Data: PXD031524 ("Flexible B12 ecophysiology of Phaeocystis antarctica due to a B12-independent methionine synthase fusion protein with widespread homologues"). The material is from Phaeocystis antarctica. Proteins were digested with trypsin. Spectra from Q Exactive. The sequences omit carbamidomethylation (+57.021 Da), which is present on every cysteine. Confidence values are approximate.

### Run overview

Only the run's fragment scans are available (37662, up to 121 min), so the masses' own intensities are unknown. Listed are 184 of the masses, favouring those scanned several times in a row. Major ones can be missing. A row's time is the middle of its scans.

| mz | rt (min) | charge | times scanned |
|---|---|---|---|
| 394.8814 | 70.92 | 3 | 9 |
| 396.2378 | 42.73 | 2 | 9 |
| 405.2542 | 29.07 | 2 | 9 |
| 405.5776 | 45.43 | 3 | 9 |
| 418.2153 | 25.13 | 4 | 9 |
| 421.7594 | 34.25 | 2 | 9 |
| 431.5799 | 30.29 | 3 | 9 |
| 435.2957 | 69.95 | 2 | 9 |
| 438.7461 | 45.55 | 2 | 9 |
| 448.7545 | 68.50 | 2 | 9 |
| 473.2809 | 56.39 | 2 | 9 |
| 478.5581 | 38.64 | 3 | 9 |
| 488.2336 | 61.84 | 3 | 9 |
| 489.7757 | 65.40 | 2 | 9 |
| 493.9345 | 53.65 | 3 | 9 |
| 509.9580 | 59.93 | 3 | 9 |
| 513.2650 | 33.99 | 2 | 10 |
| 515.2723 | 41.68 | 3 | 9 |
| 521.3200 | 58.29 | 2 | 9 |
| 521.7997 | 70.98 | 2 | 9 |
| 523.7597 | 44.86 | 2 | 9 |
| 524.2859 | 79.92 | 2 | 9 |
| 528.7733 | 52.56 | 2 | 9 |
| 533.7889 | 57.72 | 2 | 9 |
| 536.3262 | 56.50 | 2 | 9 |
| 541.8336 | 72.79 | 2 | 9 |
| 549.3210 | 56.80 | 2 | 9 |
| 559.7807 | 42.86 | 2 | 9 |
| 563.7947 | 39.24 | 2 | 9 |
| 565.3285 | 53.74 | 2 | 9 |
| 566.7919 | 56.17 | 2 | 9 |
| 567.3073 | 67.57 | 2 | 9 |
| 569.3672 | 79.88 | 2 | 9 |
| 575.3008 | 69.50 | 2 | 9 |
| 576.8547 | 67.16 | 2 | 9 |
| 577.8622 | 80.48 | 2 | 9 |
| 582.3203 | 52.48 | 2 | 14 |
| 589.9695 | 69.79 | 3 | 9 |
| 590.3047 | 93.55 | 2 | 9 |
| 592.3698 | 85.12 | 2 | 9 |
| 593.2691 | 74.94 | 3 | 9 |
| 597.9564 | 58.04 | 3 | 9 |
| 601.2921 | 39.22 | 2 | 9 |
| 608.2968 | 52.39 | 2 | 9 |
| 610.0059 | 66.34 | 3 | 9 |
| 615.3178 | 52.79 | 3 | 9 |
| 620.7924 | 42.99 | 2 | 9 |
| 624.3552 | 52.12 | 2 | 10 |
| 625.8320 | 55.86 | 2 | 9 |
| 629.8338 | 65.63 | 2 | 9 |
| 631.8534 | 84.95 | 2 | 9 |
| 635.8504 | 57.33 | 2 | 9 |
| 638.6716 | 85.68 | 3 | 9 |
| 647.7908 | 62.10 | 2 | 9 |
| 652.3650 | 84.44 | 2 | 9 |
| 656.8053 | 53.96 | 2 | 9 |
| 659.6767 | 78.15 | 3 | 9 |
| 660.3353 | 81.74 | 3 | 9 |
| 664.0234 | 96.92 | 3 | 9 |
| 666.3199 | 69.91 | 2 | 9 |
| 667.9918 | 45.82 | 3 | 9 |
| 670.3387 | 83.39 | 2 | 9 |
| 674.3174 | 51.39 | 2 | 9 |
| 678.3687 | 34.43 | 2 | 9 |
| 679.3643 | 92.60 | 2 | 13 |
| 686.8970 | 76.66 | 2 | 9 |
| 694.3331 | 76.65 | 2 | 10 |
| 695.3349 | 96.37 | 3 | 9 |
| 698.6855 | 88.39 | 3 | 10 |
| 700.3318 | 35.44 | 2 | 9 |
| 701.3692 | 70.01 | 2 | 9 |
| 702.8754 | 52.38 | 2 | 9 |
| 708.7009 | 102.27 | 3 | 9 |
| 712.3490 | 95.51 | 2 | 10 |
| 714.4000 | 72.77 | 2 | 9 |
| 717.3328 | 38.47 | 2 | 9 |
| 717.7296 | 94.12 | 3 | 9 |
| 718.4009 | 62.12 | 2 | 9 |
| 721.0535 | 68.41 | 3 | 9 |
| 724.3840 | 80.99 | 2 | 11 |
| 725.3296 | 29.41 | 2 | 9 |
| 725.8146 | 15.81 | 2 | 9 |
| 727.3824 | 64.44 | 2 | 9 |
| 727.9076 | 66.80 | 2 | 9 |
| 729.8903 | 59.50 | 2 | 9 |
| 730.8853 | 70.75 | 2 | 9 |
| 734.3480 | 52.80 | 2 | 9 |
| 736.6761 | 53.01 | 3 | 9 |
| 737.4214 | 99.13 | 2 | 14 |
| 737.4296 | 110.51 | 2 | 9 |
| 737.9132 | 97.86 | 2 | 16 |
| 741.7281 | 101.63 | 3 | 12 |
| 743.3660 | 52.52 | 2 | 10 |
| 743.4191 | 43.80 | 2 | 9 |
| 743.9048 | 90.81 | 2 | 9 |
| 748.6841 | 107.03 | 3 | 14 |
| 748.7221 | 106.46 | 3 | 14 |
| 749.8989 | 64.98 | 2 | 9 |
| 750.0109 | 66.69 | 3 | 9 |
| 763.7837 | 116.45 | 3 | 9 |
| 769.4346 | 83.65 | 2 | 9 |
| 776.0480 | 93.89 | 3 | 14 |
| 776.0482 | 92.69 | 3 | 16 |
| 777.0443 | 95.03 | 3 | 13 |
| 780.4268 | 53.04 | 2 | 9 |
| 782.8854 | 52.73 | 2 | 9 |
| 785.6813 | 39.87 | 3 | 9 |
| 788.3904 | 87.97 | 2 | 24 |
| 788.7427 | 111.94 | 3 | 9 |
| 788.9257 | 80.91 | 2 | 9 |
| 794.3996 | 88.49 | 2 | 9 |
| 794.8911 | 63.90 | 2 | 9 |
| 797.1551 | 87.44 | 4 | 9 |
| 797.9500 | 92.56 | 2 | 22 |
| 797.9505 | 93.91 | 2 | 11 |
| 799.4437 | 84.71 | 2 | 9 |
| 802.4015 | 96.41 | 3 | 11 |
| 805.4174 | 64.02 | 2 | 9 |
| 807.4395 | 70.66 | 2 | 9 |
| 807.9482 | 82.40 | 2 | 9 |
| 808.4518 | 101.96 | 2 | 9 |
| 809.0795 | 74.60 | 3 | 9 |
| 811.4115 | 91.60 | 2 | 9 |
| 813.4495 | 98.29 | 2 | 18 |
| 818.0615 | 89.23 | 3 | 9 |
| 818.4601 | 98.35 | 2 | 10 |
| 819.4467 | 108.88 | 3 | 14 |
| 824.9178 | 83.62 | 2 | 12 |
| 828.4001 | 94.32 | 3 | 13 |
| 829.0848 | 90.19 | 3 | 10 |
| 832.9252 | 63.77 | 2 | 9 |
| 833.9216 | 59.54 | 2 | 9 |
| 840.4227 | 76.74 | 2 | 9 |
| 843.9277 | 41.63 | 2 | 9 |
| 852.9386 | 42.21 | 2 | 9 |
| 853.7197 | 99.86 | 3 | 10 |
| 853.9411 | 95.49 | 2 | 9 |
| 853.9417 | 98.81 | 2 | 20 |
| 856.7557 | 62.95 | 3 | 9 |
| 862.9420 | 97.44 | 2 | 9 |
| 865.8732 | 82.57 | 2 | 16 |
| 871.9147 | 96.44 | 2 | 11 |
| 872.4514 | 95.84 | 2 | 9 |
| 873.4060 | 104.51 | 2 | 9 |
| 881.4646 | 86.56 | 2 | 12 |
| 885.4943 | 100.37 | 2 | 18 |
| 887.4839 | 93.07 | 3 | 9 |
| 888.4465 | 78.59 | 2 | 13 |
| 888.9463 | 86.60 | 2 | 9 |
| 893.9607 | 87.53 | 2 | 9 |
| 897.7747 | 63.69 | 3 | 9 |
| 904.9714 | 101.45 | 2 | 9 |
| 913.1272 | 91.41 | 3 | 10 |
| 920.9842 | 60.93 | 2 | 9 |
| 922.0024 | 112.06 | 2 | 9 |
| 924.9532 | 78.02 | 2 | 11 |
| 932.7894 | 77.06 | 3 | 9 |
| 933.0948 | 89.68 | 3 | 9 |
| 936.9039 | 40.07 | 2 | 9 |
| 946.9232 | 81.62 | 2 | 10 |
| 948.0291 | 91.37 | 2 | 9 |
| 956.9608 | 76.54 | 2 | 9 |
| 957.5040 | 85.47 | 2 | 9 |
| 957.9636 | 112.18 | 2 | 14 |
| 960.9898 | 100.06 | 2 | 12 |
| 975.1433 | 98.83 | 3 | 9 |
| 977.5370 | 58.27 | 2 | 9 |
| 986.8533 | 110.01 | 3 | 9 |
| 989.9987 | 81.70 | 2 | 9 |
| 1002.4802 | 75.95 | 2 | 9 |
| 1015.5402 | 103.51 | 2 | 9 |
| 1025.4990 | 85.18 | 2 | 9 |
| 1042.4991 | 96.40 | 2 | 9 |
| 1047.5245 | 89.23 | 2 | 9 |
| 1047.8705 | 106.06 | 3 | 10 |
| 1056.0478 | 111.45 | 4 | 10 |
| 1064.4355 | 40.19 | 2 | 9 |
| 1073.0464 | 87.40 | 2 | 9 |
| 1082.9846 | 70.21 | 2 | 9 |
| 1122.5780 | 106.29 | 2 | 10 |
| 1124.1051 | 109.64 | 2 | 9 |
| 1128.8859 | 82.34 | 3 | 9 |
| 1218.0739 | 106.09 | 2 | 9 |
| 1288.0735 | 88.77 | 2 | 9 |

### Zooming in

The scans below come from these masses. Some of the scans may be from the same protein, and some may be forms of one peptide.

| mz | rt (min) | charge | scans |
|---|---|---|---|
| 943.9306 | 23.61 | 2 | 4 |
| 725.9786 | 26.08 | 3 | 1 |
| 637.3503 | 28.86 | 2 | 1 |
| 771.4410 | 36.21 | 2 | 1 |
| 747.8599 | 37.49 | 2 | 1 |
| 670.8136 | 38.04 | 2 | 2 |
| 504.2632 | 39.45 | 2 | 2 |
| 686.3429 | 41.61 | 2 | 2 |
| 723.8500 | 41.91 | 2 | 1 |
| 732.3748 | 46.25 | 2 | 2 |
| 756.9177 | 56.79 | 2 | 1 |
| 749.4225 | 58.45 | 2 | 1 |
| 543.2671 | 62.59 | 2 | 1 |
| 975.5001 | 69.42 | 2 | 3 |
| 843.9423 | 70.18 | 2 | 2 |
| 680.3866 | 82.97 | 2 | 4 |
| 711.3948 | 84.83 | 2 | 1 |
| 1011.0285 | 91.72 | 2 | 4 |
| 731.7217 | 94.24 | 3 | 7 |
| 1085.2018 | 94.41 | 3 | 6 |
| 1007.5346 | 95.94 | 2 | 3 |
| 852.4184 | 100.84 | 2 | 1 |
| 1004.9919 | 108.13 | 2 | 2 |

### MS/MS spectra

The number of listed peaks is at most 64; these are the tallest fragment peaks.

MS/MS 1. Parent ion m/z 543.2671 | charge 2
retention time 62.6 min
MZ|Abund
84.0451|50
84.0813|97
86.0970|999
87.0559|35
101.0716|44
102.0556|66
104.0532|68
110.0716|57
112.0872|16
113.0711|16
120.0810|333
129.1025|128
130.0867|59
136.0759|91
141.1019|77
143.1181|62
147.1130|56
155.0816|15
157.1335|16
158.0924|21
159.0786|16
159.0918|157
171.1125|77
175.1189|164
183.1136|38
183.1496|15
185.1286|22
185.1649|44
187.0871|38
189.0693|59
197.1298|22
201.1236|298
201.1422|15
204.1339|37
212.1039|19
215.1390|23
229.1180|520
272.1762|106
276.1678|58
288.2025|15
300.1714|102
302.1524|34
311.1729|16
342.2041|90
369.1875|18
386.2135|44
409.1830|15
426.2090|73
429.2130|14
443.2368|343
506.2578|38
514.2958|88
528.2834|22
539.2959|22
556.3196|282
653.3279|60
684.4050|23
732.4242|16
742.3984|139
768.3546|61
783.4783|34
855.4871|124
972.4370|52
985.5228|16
Best hit: LGFDFTETR, probability 0.99
From: Branched-chain-amino-acid transaminase (PANT1444_LOCUS1617, A0A7S0H6X8)
What each peak is: {"y1 +R": 175.1189, "y2 +T": 276.1678, "y4 +TE": 506.2578, "y5 +F": 653.3279, "y6 +D": 768.3546, "y8 +GF": 972.4370, "b2 +LG": 171.1125, "y1-NH3": 158.0924, "b3-H2O": 300.1714, "a2": 143.1181, "immonium E-H2O": 84.0451, "immonium L/I": 86.0970, "immonium E": 102.0556, "immonium R-NH3": 112.0872, "immonium F": 120.0810}

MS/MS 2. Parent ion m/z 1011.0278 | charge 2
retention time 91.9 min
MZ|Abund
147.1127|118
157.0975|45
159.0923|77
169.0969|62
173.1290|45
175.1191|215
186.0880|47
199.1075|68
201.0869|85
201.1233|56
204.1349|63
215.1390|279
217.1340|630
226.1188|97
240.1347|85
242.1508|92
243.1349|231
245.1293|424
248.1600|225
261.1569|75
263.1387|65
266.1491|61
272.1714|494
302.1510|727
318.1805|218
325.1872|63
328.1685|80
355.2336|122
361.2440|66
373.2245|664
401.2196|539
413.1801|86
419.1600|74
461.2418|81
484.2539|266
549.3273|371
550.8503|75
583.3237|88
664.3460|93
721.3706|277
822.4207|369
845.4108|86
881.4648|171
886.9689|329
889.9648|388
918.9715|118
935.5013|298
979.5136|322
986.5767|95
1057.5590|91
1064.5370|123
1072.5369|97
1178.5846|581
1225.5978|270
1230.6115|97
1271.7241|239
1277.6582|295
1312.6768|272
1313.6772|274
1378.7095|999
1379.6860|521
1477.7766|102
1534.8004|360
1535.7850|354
Best hit: LEPFGVTVNELTGDSTLTK, probability 0.99
From: Helicase ATP-binding domain-containing protein (PANT1444_LOCUS15776, A0A7S0HQI1)
What each peak is: {"y1 +K": 147.1127, "y2 +T": 248.1600, "y3 +L": 361.2440, "y5 +ST": 549.3273, "y6 +D": 664.3460, "y7 +G": 721.3706, "y8 +T": 822.4207, "y9 +L": 935.5013, "y10 +E": 1064.5370, "y11 +N": 1178.5846, "y12 +V": 1277.6582, "y13 +T": 1378.7095, "y14 +V": 1477.7766, "y15 +G": 1534.8004, "y17^2 +PF": 889.9648, "b2 +LE": 243.1349, "y17-NH3^2": 881.4648, "a2": 215.1390, "int(PFG)": 302.1510, "int(PFGV)": 401.2196}

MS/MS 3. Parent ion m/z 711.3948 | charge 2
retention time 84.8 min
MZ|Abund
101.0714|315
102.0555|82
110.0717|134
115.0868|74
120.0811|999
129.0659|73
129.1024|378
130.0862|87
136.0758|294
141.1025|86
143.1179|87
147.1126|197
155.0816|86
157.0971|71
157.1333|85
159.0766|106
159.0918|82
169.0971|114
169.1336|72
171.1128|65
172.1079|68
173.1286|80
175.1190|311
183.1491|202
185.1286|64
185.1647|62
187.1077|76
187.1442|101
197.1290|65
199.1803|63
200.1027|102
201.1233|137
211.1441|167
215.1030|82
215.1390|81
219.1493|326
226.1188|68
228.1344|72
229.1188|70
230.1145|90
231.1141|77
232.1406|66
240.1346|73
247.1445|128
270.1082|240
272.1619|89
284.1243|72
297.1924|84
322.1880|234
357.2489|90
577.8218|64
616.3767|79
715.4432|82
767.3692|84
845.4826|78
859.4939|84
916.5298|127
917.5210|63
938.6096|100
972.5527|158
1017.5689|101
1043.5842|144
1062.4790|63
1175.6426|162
Best hit: FVSATGPILVDFR, probability 0.99
From: Thiamine pyrophosphate enzyme TPP-binding domain-containing protein (PANT1444_LOCUS18990, A0A7S0I0H5)
What each peak is: {"y1 +R": 175.1190, "y2 +F": 322.1880, "y8": 916.5298, "y9 +T": 1017.5689, "y11 +SA": 1175.6426, "b2 +FV": 247.1445, "a2": 219.1493, "int(ATG)": 230.1145, "immonium F": 120.0811}

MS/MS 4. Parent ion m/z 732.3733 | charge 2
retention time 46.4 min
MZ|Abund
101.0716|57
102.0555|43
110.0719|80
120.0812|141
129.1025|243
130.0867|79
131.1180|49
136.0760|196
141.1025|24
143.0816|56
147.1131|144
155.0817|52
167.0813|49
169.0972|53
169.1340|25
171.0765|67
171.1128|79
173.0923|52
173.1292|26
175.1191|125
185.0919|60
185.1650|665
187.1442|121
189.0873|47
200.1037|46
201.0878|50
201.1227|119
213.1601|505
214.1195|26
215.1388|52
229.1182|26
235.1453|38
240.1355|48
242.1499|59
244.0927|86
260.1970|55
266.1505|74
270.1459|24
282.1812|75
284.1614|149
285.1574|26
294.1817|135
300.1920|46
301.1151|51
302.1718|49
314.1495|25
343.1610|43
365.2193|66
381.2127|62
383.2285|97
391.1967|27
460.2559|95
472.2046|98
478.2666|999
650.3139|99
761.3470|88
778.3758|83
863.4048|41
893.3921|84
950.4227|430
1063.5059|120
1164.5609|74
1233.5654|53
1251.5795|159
Best hit: VLSTLGDQGDPSFK, probability 0.99
From: Ycf80 (ycf80, G9FIB4)
What each peak is: {"y1 +K": 147.1131, "y2 +F": 294.1817, "y3 +S": 381.2127, "y4 +P": 478.2666, "y6 +GD": 650.3139, "y7 +Q": 778.3758, "y9 +GD": 950.4227, "y10 +L": 1063.5059, "y11 +T": 1164.5609, "y12 +S": 1251.5795, "b2 +VL": 213.1601, "b3 +S": 300.1920, "y1-H2O": 129.1025, "y1-NH3": 130.0867, "y4-H2O": 460.2559, "y7-NH3": 761.3470, "y12-H2O": 1233.5654, "b3-H2O": 282.1812, "b4-H2O": 383.2285, "a2": 185.1650, "int(PS-H2O)": 167.0813, "int(ST-H2O)": 171.0765, "int(LG)": 171.1128, "int(LS-CO)": 173.1292, "int(PS)": 185.0919, "int(TL-CO)": 187.1442, "int(ST)": 189.0873, "int(LS)": 201.1227, "int(TL)": 215.1388, "int(DQ)": 244.0927, "int(LST-H2O)": 284.1614, "int(GDQ)": 301.1151, "int(LST)": 302.1718, "immonium Q": 101.0716, "immonium F": 120.0812}

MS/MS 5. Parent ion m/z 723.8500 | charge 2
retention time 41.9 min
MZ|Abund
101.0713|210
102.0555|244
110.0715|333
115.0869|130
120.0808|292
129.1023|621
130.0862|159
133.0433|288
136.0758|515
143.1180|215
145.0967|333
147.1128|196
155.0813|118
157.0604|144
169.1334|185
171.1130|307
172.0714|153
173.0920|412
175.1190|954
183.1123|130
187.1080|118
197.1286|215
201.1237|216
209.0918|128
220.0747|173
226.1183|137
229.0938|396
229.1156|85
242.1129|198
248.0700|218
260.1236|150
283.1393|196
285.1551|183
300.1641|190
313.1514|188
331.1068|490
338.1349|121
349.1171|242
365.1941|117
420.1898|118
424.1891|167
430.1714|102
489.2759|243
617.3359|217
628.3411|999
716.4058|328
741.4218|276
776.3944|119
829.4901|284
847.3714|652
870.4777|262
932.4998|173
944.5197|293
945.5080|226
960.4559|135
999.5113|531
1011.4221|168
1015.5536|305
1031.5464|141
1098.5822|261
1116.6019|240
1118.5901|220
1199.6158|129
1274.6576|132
Best hit: not identified

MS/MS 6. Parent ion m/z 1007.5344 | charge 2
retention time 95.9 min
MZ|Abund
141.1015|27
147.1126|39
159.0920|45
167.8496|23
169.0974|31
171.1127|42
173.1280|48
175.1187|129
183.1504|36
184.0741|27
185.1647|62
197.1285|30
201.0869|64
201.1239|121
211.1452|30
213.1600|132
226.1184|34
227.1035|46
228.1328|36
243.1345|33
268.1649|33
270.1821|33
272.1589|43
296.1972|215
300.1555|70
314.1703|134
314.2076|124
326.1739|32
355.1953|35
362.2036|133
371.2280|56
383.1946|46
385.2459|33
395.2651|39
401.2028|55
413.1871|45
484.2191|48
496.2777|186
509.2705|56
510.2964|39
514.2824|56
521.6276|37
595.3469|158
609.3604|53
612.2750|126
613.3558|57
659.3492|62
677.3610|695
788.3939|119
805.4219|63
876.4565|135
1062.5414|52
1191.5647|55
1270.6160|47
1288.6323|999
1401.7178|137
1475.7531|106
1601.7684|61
Best hit: LVTVAEIPEWAQPAFGGTK, probability 0.99
From: Helicase ATP-binding domain-containing protein (PANT1444_LOCUS15776, A0A7S0HQI1)
What each peak is: {"y1 +K": 147.1126, "y4 +GGT": 362.2036, "y5 +F": 509.2705, "y7 +PA": 677.3610, "y8 +Q": 805.4219, "y9 +A": 876.4565, "y10 +W": 1062.5414, "y12 +PE": 1288.6323, "y13 +I": 1401.7178, "b2 +LV": 213.1600, "b3 +T": 314.2076, "b6 +VAE": 613.3558, "y7-H2O": 659.3492, "y8-NH3": 788.3939, "y12-H2O": 1270.6160, "b3-H2O": 296.1972, "b4-H2O": 395.2651, "b6-H2O": 595.3469, "a2": 185.1647, "int(PA-CO)": 141.1015, "int(PA)": 169.0974, "int(VA)": 171.1127, "int(VT-CO)": 173.1280, "int(IP-CO)": 183.1504, "int(AE)": 201.0869, "int(VT)": 201.1239, "int(IP)": 211.1452, "int(QP)": 226.1184, "int(PE)": 227.1035, "int(EI)": 243.1345, "int(TVA)": 272.1589, "int(VAE)": 300.1555, "int(AEI)": 314.1703, "int(VTVA)": 371.2280, "int(TVAE)": 401.2028, "int(PEWA)": 484.2191, "int(PEWAQ)": 612.2750, "immonium W": 159.0920}

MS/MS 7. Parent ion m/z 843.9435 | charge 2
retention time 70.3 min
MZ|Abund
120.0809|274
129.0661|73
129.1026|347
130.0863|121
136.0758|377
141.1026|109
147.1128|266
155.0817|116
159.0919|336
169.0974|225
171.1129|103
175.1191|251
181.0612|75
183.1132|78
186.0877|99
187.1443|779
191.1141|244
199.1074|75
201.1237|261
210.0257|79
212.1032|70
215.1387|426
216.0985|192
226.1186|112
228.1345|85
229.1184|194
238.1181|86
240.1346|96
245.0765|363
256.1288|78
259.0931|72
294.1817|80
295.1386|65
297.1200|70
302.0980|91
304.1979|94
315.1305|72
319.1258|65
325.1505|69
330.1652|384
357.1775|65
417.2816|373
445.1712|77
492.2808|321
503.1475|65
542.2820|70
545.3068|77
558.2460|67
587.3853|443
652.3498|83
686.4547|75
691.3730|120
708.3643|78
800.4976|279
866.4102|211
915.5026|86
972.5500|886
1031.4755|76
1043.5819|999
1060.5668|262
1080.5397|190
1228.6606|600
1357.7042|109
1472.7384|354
Best hit: unidentified

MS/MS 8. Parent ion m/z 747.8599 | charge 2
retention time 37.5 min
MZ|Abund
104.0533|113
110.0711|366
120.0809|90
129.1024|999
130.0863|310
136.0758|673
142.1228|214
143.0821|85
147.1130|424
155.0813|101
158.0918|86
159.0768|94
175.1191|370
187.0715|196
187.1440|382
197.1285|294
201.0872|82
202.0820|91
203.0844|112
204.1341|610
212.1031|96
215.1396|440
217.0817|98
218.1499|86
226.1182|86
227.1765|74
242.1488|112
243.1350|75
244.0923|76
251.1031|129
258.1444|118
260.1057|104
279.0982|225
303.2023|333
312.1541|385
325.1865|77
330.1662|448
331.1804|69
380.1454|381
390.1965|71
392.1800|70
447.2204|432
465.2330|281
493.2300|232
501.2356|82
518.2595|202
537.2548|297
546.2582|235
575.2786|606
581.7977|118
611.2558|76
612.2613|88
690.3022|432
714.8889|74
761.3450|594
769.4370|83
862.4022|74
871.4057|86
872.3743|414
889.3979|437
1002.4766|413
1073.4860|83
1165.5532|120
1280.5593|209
Best hit: ITDYLQADGAGNEK, probability 0.99
From: Helicase ATP-binding domain-containing protein (PANT1444_LOCUS15776, A0A7S0HQI1)
What each peak is: {"y1 +K": 147.1130, "y3 +NE": 390.1965, "y4 +G": 447.2204, "y5 +A": 518.2595, "y6 +G": 575.2786, "y7 +D": 690.3022, "y8 +A": 761.3450, "y9 +Q": 889.3979, "y10 +L": 1002.4766, "y11 +Y": 1165.5532, "y12 +D": 1280.5593, "b2 +IT": 215.1396, "b3 +D": 330.1662, "b4 +Y": 493.2300, "y1-H2O": 129.1024, "y1-NH3": 130.0863, "y2-H2O": 258.1444, "y5-NH3": 501.2356, "y9-H2O": 871.4057, "y9-NH3": 872.3743, "b2-H2O": 197.1285, "b3-H2O": 312.1541, "a2": 187.1440, "a4": 465.2330, "int(AD-CO)": 159.0768, "int(AD)": 187.0715, "int(TD)": 217.0817, "int(LQ)": 242.1488, "int(NE)": 244.0923, "int(DY-CO)": 251.1031, "int(DY)": 279.0982, "int(TDY)": 380.1454, "int(DYL)": 392.1800, "immonium Y": 136.0758}

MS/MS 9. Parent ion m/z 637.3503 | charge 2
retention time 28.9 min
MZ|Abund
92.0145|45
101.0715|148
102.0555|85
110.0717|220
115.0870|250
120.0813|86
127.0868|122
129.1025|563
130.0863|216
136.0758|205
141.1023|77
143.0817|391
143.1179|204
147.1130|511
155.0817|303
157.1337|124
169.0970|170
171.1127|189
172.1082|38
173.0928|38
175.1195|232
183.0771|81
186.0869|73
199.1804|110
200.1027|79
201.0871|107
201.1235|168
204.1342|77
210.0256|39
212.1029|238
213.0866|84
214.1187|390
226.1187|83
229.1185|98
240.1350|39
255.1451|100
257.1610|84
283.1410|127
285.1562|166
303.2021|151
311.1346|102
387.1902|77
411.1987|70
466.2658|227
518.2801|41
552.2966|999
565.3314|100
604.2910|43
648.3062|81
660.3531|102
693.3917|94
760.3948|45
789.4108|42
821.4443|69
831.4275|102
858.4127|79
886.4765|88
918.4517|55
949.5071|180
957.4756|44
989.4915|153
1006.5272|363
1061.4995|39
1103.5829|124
Best hit: VAPGGAQQVYGVK, probability 0.99
From: Glutamate-1-semialdehyde 2,1-aminomutase (PANT1444_LOCUS8725, A0A7S0HM76)
What each peak is: {"y1 +K": 147.1130, "y3 +GV": 303.2021, "y4 +Y": 466.2658, "y5 +V": 565.3314, "y6 +Q": 693.3917, "y7 +Q": 821.4443, "y9 +GA": 949.5071, "y10 +G": 1006.5272, "y11 +P": 1103.5829, "y11^2": 552.2966, "b2 +VA": 171.1127, "y1-H2O": 129.1025, "y1-NH3": 130.0863, "a2": 143.1179, "int(GGA)": 186.0869, "int(PGG)": 212.1029, "int(APG)": 226.1187, "int(APGG)": 283.1410, "int(PGGAQ)": 411.1987, "immonium Q": 101.0715, "immonium Y": 136.0758}

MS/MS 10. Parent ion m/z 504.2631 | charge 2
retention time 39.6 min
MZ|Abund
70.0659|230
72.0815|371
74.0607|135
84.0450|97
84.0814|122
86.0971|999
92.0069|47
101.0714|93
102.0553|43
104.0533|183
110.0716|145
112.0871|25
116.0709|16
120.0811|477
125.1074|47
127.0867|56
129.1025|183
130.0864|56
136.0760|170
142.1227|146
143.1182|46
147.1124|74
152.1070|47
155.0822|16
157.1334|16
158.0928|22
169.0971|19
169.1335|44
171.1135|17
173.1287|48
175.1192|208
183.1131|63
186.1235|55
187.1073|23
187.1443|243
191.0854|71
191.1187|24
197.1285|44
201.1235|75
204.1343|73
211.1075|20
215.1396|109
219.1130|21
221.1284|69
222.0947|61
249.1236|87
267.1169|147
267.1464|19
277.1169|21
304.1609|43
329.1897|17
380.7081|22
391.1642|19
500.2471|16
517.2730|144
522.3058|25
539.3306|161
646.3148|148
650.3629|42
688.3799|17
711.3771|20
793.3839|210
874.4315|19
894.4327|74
Best hit: LTFENVER, probability 0.99
From: Ras-related protein Rab-11A (PANT1444_LOCUS3461, A0A7S0HF93)
What each peak is: {"y1 +R": 175.1192, "y2 +E": 304.1609, "y4 +NV": 517.2730, "y5 +E": 646.3148, "y6 +F": 793.3839, "y7 +T": 894.4327, "b2 +LT": 215.1396, "y1-NH3": 158.0928, "y4-NH3": 500.2471, "b2-H2O": 197.1285, "a2": 187.1443, "int(TF-CO)": 221.1284, "int(TF)": 249.1236, "int(FE)": 277.1169, "int(FEN)": 391.1642, "immonium V": 72.0815, "immonium T": 74.0607, "immonium E-H2O": 84.0450, "immonium L/I": 86.0971, "immonium E": 102.0553, "immonium R-NH3": 112.0871, "immonium F": 120.0811}

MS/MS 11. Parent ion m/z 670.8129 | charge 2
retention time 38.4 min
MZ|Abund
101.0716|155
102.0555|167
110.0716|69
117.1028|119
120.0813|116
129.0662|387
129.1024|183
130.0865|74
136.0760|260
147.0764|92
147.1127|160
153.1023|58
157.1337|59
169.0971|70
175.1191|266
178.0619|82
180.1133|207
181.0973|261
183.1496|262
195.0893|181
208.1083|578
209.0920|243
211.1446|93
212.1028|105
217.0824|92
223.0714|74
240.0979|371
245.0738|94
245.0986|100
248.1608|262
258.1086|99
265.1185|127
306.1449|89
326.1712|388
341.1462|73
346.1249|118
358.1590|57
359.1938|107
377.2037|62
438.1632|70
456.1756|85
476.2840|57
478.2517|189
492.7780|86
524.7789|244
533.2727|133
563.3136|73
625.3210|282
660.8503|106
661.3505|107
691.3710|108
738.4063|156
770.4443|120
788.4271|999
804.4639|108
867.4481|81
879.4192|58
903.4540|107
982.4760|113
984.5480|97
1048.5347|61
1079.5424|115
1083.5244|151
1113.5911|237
Best hit: EQTDEIFTETK, probability 0.99
From: Helicase ATP-binding domain-containing protein (PANT1444_LOCUS15776, A0A7S0HQI1)
What each peak is: {"y1 +K": 147.1127, "y2 +T": 248.1608, "y3 +E": 377.2037, "y4 +T": 478.2517, "y5 +F": 625.3210, "y6 +I": 738.4063, "y7 +E": 867.4481, "y8 +D": 982.4760, "y9 +T": 1083.5244, "b2 +EQ": 258.1086, "y1-H2O": 129.1024, "y1-NH3": 130.0865, "y3-H2O": 359.1938, "b2-H2O": 240.0979, "b3-H2O": 341.1462, "b4-H2O": 456.1756, "a1": 102.0555, "int(TDE)": 346.1249, "int(DEI)": 358.1590, "immonium Q": 101.0716, "immonium F": 120.0813}
Apparently also in the isolation window: YEPM[Oxidation]LQSTSLR [z=2] - y1 175.1191, y4 476.2840, y5 563.3136, y6 691.3710, y7 804.4639

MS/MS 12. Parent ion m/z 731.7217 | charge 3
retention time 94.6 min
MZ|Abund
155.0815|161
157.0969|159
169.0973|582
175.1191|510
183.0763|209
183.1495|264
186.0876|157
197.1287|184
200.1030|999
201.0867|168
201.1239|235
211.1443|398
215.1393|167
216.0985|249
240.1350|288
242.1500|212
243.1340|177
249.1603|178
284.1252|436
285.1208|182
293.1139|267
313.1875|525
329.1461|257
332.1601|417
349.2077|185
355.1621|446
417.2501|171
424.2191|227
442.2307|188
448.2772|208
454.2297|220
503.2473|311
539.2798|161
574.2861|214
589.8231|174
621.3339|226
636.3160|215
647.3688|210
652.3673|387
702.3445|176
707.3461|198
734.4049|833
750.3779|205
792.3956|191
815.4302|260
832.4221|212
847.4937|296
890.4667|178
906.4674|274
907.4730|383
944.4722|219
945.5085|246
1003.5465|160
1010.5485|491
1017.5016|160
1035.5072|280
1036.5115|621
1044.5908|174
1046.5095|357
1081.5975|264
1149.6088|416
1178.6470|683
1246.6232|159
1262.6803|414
Best hit: QAELPLYEAPAYLSAQVTTK, probability 0.98
From: Uncharacterized protein (PANT1444_LOCUS8816, A0A7S0EHE9)
What each peak is: {"y3 +TTK": 349.2077, "y4 +V": 448.2772, "y6 +AQ": 647.3688, "y7 +S": 734.4049, "y8 +L": 847.4937, "y9 +Y": 1010.5485, "y10 +A": 1081.5975, "y11 +P": 1178.6470, "y11^2": 589.8231, "b2 +QA": 200.1030, "b3 +E": 329.1461, "b4 +L": 442.2307, "b5 +P": 539.2798, "b6 +L": 652.3673, "b7 +Y": 815.4302, "b8 +E": 944.4722, "b2-NH3": 183.0763, "b4-H2O": 424.2191, "int(APA)": 240.1350, "int(PAY)": 332.1601, "int(PLYE)": 503.2473, "int(PLYEA)": 574.2861}

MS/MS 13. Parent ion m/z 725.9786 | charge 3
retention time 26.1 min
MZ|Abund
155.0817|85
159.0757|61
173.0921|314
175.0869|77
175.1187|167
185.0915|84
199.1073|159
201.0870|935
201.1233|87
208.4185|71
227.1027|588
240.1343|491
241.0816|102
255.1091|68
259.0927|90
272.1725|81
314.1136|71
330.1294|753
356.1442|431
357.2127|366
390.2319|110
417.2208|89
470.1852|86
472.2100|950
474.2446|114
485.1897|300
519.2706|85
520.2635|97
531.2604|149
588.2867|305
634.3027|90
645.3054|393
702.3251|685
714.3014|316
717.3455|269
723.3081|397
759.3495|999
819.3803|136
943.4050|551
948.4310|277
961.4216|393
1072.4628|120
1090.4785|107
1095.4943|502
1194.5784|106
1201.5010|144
Best hit: AEEVTGGSPEEEW[Oxidation]GGGGGGGGGAR, probability 0.90
From: CSD domain-containing protein (PANT1444_LOCUS2138, A0A7S0E1C4)
What each peak is: {"y1 +R": 175.1187, "y5": 417.2208, "y6 +G": 474.2446, "y7 +G": 531.2604, "y8 +G": 588.2867, "y9 +G": 645.3054, "y10 +G": 702.3251, "y11 +G": 759.3495, "y12 +W[Oxidation]": 961.4216, "y13 +E": 1090.4785, "y16^2 +PEE": 723.3081, "b2 +AE": 201.0870, "b3 +E": 330.1294, "y13-H2O": 1072.4628, "y14-H2O": 1201.5010, "y16-H2O^2": 714.3014, "a2": 173.0921, "int(TG)": 159.0757, "int(SP)": 185.0915, "int(PE-CO)": 199.1073, "int(VT)": 201.1233, "int(PE)": 227.1027, "int(EE-H2O)": 241.0816, "int(EE)": 259.0927, "int(PEE)": 356.1442, "int(PEEE)": 485.1897}

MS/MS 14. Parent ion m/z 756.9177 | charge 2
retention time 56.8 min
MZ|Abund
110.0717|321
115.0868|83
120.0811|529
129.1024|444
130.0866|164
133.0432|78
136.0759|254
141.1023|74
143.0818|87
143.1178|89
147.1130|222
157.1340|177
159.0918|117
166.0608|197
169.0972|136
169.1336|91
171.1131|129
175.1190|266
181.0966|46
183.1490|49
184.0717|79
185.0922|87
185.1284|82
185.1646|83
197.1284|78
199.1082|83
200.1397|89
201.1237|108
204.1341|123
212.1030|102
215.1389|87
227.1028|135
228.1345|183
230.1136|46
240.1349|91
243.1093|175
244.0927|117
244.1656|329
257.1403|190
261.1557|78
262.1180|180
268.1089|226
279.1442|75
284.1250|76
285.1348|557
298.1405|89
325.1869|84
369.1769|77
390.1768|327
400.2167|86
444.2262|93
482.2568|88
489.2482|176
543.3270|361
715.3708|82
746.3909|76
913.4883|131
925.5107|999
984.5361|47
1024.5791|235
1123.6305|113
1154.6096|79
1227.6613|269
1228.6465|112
Best hit: FNQVVPIGDAPTVR, probability 0.99
From: Serine/threonine-protein phosphatase 4 regulatory subunit 3-like central domain-containing protein (PANT1444_LOCUS16749, A0A7S0HVM9)
What each peak is: {"y1 +R": 175.1190, "y5": 543.3270, "y7 +GD": 715.3708, "y9 +PI": 925.5107, "y10 +V": 1024.5791, "y11 +V": 1123.6305, "b2 +FN": 262.1180, "b3 +Q": 390.1768, "b4 +V": 489.2482, "int(GDA)": 244.0927, "int(DAP)": 284.1250, "immonium F": 120.0811}

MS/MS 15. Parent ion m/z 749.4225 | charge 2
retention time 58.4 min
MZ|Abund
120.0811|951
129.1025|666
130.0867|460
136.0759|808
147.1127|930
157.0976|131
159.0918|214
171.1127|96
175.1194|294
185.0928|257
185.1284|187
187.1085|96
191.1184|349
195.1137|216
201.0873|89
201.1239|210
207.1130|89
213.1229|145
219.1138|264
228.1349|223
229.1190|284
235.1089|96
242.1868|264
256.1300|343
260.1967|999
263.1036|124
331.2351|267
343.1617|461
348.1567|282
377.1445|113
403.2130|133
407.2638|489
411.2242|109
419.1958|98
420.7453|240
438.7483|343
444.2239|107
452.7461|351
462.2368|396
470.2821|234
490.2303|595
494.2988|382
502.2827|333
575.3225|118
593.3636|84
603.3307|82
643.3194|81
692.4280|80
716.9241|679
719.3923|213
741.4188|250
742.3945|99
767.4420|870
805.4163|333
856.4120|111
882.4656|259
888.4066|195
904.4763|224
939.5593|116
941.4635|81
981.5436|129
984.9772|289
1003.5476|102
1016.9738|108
Best hit: KIHQNFHVSFIK, probability 0.99
From: Serine/threonine-protein phosphatase 4 regulatory subunit 3-like central domain-containing protein (PANT1444_LOCUS16749, A0A7S0HVM9)
What each peak is: {"y1 +K": 147.1127, "y2 +I": 260.1967, "y3 +F": 407.2638, "y4 +S": 494.2988, "y5 +V": 593.3636, "b2 +KI": 242.1868, "y1-H2O": 129.1025, "y1-NH3": 130.0867, "b5-H2O": 603.3307, "immonium F": 120.0811}

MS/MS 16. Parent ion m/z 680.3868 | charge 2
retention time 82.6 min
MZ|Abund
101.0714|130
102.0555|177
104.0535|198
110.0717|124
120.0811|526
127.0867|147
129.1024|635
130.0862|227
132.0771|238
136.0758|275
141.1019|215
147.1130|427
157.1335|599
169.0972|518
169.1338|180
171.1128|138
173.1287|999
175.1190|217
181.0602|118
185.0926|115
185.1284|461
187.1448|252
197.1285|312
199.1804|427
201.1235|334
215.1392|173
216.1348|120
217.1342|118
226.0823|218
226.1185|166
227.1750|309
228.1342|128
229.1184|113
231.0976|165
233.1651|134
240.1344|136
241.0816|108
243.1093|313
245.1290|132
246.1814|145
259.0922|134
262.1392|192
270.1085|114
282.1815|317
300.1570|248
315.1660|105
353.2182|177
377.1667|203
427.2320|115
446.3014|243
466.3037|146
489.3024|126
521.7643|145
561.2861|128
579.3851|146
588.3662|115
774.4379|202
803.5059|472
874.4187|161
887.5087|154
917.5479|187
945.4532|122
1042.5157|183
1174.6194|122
Best hit: SLNQNPFISLVK, probability 0.99
From: Large ribosomal subunit protein uL23c (rpl23, G9FI65)
What each peak is: {"y1 +K": 147.1130, "y2 +V": 246.1814, "y4 +SL": 446.3014, "y7 +PFI": 803.5059, "y8 +N": 917.5479, "b2 +SL": 201.1235, "b3 +N": 315.1660, "y1-H2O": 129.1024, "y1-NH3": 130.0862, "a2": 173.1287, "immonium Q": 101.0714, "immonium F": 120.0811}

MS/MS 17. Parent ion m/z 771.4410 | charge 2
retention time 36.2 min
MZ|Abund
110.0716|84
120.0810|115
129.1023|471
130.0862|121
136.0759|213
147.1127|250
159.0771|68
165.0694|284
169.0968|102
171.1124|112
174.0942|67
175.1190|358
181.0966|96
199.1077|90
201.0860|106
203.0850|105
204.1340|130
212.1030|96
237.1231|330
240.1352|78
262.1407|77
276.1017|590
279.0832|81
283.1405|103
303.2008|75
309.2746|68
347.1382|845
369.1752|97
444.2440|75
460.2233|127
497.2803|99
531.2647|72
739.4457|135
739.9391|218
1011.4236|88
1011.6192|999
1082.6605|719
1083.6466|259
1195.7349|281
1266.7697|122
Best hit: M[Oxidation]QAIAPAAK[Trimethyl]VLQDK, probability 0.35 / other, probability 0.65
From: Membrane insertase YidC/Oxa/ALB C-terminal domain-containing protein (PANT1444_LOCUS7230, A0A7S0ED68), if the peptide is right
What each peak is: {"y1 +K": 147.1127, "y2 +D": 262.1407, "y9": 1011.6192, "y10 +A": 1082.6605, "y11 +I": 1195.7349, "y12 +A": 1266.7697, "b2 +M[Oxidation]Q": 276.1017, "b3 +A": 347.1382, "b4 +I": 460.2233, "b5 +A": 531.2647, "y1-H2O": 129.1023, "y1-NH3": 130.0862, "b2-CH4SO": 212.1030, "b3-CH4SO": 283.1405, "parent-CH4SO^2": 739.4457, "int(AP)": 169.0968, "int(APA)": 240.1352}

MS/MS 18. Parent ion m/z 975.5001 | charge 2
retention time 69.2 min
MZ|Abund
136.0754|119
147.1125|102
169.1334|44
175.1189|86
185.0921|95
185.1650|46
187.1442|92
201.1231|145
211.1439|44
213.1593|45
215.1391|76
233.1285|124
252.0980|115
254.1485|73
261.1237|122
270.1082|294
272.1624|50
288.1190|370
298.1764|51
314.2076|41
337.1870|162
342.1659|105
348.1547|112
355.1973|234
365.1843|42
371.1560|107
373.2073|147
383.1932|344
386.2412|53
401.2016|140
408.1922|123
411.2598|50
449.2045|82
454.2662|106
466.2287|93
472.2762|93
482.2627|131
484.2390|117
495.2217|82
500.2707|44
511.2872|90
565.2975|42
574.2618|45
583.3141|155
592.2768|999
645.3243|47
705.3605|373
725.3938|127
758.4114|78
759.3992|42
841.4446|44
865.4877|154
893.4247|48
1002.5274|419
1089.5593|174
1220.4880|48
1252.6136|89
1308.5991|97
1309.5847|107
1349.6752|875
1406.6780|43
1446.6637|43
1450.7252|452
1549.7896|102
Best hit: EGTLVTPYSPSILPSCTK, probability 0.99
From: Branched-chain-amino-acid transaminase (PANT1444_LOCUS1617, A0A7S0H6X8)
What each peak is: {"y1 +K": 147.1125, "y3 +CT": 408.1922, "y4 +S": 495.2217, "y5 +P": 592.2768, "y6 +L": 705.3605, "y9 +PSI": 1002.5274, "y10 +S": 1089.5593, "y11 +Y": 1252.6136, "y12 +P": 1349.6752, "y13 +T": 1450.7252, "y14 +V": 1549.7896, "b3 +EGT": 288.1190, "b4 +L": 401.2016, "b5 +V": 500.2707, "y5-H2O": 574.2618, "b3-H2O": 270.1082, "b4-H2O": 383.1932, "b5-H2O": 482.2627, "b6-H2O": 583.3141, "a4": 373.2073, "a5": 472.2762, "int(SP)": 185.0921, "int(LV-CO)": 185.1650, "int(TL-CO)": 187.1442, "int(VT)": 201.1231, "int(LP)": 211.1439, "int(LV)": 213.1593, "int(TL)": 215.1391, "int(PY-CO)": 233.1285, "int(GTL-H2O)": 254.1485, "int(PY)": 261.1237, "int(GTL)": 272.1624, "int(VTP)": 298.1764, "int(TLV)": 314.2076, "int(PYS)": 348.1547, "int(LVTP)": 411.2598, "int(TPYS)": 449.2045, "int(PYSPSI)": 645.3243, "immonium Y": 136.0754}

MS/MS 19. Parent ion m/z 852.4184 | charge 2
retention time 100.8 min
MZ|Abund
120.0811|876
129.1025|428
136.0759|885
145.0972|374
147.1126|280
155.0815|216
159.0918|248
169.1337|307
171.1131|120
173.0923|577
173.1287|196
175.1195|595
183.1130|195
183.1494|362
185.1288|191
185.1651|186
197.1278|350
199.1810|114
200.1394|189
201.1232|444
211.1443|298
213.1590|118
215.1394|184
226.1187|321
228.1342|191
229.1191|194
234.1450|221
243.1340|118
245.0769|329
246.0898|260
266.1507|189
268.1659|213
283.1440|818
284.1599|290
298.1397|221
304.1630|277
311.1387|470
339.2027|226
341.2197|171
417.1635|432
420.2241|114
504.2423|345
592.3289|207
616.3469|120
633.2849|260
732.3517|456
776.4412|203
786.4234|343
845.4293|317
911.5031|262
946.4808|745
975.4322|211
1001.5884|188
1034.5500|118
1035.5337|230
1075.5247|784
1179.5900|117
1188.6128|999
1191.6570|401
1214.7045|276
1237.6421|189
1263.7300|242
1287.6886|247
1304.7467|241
Best hit: TAEDVLETLVEAEER, probability 0.99
From: Helicase ATP-binding domain-containing protein (PANT1444_LOCUS15776, A0A7S0HQI1)
What each peak is: {"y1 +R": 175.1195, "y2 +E": 304.1630, "y4 +AE": 504.2423, "y5 +E": 633.2849, "y6 +V": 732.3517, "y7 +L": 845.4293, "y8 +T": 946.4808, "y9 +E": 1075.5247, "y10 +L": 1188.6128, "y11 +V": 1287.6886, "b2 +TA": 173.0923, "b4 +ED": 417.1635, "b2-H2O": 155.0815, "a2": 145.0972}

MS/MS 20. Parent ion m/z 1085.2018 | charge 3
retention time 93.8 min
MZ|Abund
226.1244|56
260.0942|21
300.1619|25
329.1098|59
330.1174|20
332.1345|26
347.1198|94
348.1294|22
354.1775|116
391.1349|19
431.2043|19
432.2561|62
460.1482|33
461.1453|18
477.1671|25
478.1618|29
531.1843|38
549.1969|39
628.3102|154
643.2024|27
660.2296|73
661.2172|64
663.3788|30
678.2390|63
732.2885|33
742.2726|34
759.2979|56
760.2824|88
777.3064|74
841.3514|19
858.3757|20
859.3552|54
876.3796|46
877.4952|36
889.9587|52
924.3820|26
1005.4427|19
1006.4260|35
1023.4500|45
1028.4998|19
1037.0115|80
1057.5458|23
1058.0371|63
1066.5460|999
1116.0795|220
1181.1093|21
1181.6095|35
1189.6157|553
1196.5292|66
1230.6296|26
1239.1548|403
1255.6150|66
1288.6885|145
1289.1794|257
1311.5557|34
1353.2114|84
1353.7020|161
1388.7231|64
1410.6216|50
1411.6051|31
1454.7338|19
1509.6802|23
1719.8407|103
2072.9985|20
Best hit: no confident match

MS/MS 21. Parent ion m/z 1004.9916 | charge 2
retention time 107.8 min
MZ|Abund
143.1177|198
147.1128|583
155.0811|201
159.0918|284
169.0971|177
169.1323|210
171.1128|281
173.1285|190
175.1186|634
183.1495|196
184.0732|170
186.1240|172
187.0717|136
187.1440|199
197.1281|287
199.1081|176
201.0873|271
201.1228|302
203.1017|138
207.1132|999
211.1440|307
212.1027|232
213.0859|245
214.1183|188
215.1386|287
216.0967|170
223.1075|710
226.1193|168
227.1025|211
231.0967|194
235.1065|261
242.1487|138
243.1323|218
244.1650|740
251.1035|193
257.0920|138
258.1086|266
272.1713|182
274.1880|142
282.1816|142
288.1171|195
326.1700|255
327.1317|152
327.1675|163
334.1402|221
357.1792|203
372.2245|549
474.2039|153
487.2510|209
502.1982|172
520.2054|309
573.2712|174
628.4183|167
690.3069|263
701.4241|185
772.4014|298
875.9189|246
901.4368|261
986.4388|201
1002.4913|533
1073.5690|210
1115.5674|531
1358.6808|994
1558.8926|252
Best hit: SYTEGIGWLTEWVDGAPK, probability 0.99
From: Membrane insertase YidC/Oxa/ALB C-terminal domain-containing protein (PANT1444_LOCUS7230, A0A7S0ED68)
What each peak is: {"y1 +K": 147.1128, "y2 +P": 244.1650, "y4 +GA": 372.2245, "y5 +D": 487.2510, "y7 +WV": 772.4014, "y8 +E": 901.4368, "y9 +T": 1002.4913, "y10 +L": 1115.5674, "y12 +GW": 1358.6808, "b2 +SY": 251.1035, "b3-H2O": 334.1402, "b5-H2O": 520.2054, "b7-H2O": 690.3069, "a2": 223.1075, "int(GAP)": 226.1193, "int(TEG)": 288.1171, "int(EGIG)": 357.1792, "immonium W": 159.0918}

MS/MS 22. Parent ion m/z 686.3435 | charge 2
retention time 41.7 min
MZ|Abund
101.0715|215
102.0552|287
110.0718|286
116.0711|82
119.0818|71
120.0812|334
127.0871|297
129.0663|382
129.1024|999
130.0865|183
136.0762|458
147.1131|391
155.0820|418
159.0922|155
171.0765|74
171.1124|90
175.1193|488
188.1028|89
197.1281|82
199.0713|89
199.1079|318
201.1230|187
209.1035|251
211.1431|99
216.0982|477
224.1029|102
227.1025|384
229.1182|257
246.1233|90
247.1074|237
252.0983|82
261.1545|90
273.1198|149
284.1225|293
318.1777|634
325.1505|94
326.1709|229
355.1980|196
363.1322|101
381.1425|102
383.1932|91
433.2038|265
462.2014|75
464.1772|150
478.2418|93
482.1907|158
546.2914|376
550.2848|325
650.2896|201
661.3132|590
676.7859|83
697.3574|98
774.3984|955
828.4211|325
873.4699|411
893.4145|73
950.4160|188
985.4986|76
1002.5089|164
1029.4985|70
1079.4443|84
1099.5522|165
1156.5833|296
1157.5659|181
Best hit: TNGPEVIDIDGNK, probability 0.99
From: Glutamate-1-semialdehyde 2,1-aminomutase (PANT1444_LOCUS8725, A0A7S0HM76)
What each peak is: {"y1 +K": 147.1131, "y2 +N": 261.1545, "y3 +G": 318.1777, "y4 +D": 433.2038, "y5 +I": 546.2914, "y6 +D": 661.3132, "y7 +I": 774.3984, "y8 +V": 873.4699, "y9 +E": 1002.5089, "y10 +P": 1099.5522, "y10^2": 550.2848, "y11 +G": 1156.5833, "b2 +TN": 216.0982, "b3 +G": 273.1198, "y1-H2O": 129.1024, "y1-NH3": 130.0865, "b2-NH3": 199.0713, "b5-NH3": 482.1907, "a2": 188.1028, "int(GPE)": 284.1225, "int(PEV)": 326.1709, "int(GPEV)": 383.1932, "immonium E": 102.0552}

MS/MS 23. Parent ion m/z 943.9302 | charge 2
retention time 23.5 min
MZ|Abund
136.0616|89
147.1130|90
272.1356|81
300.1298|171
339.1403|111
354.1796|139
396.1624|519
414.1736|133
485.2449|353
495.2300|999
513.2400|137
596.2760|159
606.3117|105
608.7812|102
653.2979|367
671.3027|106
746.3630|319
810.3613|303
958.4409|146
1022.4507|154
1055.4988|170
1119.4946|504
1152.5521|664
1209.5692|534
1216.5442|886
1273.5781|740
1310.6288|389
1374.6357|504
Best hit: GGGGAGGVTGPPPDGM[Oxidation]TEGTAK, probability 0.90
From: CSD domain-containing protein (PANT1444_LOCUS2138, A0A7S0E1C4)
What each peak is: {"y1 +K": 147.1130, "y6": 606.3117, "y8 +GM[Oxidation]": 810.3613, "y10 +PD": 1022.4507, "y11 +P": 1119.4946, "y12 +P": 1216.5442, "y12^2": 608.7812, "y13 +G": 1273.5781, "y14 +T": 1374.6357, "b5": 300.1298, "b7 +GG": 414.1736, "b8 +V": 513.2400, "b10 +TG": 671.3027, "y11-CH4SO": 1055.4988, "y12-CH4SO": 1152.5521, "y13-CH4SO": 1209.5692, "y14-CH4SO": 1310.6288, "b6-H2O": 339.1403, "b7-H2O": 396.1624, "b8-H2O": 495.2300, "b9-H2O": 596.2760, "b10-H2O": 653.2979, "a5": 272.1356, "a8": 485.2449}

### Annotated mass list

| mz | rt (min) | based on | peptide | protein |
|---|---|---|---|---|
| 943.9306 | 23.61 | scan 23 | GGGGAGGVTGPPPDGM[Oxidation]TEGTAK | CSD domain-containing protein (A0A7S0E1C4) |
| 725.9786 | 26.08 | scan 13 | AEEVTGGSPEEEW[Oxidation]GGGGGGGGGAR | CSD domain-containing protein (A0A7S0E1C4) |
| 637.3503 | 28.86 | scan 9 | VAPGGAQQVYGVK | Glutamate-1-semialdehyde 2,1-aminomutase (A0A7S0HM76) |
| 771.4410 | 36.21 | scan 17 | M[Oxidation]QAIAPAAK[Trimethyl]VLQDK (only a guess) | Membrane insertase YidC/Oxa/ALB C-terminal domain-containing protein (A0A7S0ED68), if the peptide is right |
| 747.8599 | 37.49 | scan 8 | ITDYLQADGAGNEK | Helicase ATP-binding domain-containing protein (A0A7S0HQI1) |
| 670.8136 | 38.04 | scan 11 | EQTDEIFTETK | Helicase ATP-binding domain-containing protein (A0A7S0HQI1) |
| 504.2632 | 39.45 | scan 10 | LTFENVER | Ras-related protein Rab-11A (A0A7S0HF93) |
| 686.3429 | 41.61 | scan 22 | TNGPEVIDIDGNK | Glutamate-1-semialdehyde 2,1-aminomutase (A0A7S0HM76) |
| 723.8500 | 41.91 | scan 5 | unassigned | - |
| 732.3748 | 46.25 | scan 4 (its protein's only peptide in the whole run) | VLSTLGDQGDPSFK | ycf80 (rests on one peptide) |
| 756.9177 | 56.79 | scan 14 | FNQVVPIGDAPTVR | Serine/threonine-protein phosphatase 4 regulatory subunit 3-like central domain-containing protein (A0A7S0HVM9) |
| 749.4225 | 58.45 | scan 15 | KIHQNFHVSFIK | Serine/threonine-protein phosphatase 4 regulatory subunit 3-like central domain-containing protein (A0A7S0HVM9) |
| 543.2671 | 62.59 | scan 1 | LGFDFTETR | Branched-chain-amino-acid transaminase (A0A7S0H6X8) |
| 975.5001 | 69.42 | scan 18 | EGTLVTPYSPSILPSCTK | Branched-chain-amino-acid transaminase (A0A7S0H6X8) |
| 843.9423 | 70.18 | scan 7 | unassigned | - |
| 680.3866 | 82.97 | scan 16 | SLNQNPFISLVK | rpl23 |
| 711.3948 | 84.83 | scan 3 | FVSATGPILVDFR | Thiamine pyrophosphate enzyme TPP-binding domain-containing protein (A0A7S0I0H5) |
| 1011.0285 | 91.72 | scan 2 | LEPFGVTVNELTGDSTLTK | Helicase ATP-binding domain-containing protein (A0A7S0HQI1) |
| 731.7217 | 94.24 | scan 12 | QAELPLYEAPAYLSAQVTTK | Uncharacterized protein (A0A7S0EHE9) |
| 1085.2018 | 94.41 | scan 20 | unassigned | - |
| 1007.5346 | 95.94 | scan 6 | LVTVAEIPEWAQPAFGGTK | Helicase ATP-binding domain-containing protein (A0A7S0HQI1) |
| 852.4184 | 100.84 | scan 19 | TAEDVLETLVEAEER | Helicase ATP-binding domain-containing protein (A0A7S0HQI1) |
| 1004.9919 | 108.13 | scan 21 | SYTEGIGWLTEWVDGAPK | Membrane insertase YidC/Oxa/ALB C-terminal domain-containing protein (A0A7S0ED68) |

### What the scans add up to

- Scans 1 and 18: 2 peptides of Branched-chain-amino-acid transaminase (PANT1444_LOCUS1617, A0A7S0H6X8). These scans cover residues 10-18 and 232-249 of its 342 residues.
- Scans 2, 6, 8, 11 and 19: 5 peptides of Helicase ATP-binding domain-containing protein (PANT1444_LOCUS15776, A0A7S0HQI1). These scans cover residues 173-186, 282-296, 364-374, 473-491 and 572-590 of its 591 residues.
- Scans 9 and 22: 2 peptides of Glutamate-1-semialdehyde 2,1-aminomutase (PANT1444_LOCUS8725, A0A7S0HM76). These scans cover residues 203-215 and 413-425 of its 620 residues.
- Scans 13 and 23: 2 peptides of CSD domain-containing protein (PANT1444_LOCUS2138, A0A7S0E1C4). These scans cover residues 16-61 of its 138 residues.
- Scans 14 and 15: 2 peptides of Serine/threonine-protein phosphatase 4 regulatory subunit 3-like central domain-containing protein (PANT1444_LOCUS16749, A0A7S0HVM9). These scans cover residues 287-312 of its 879 residues.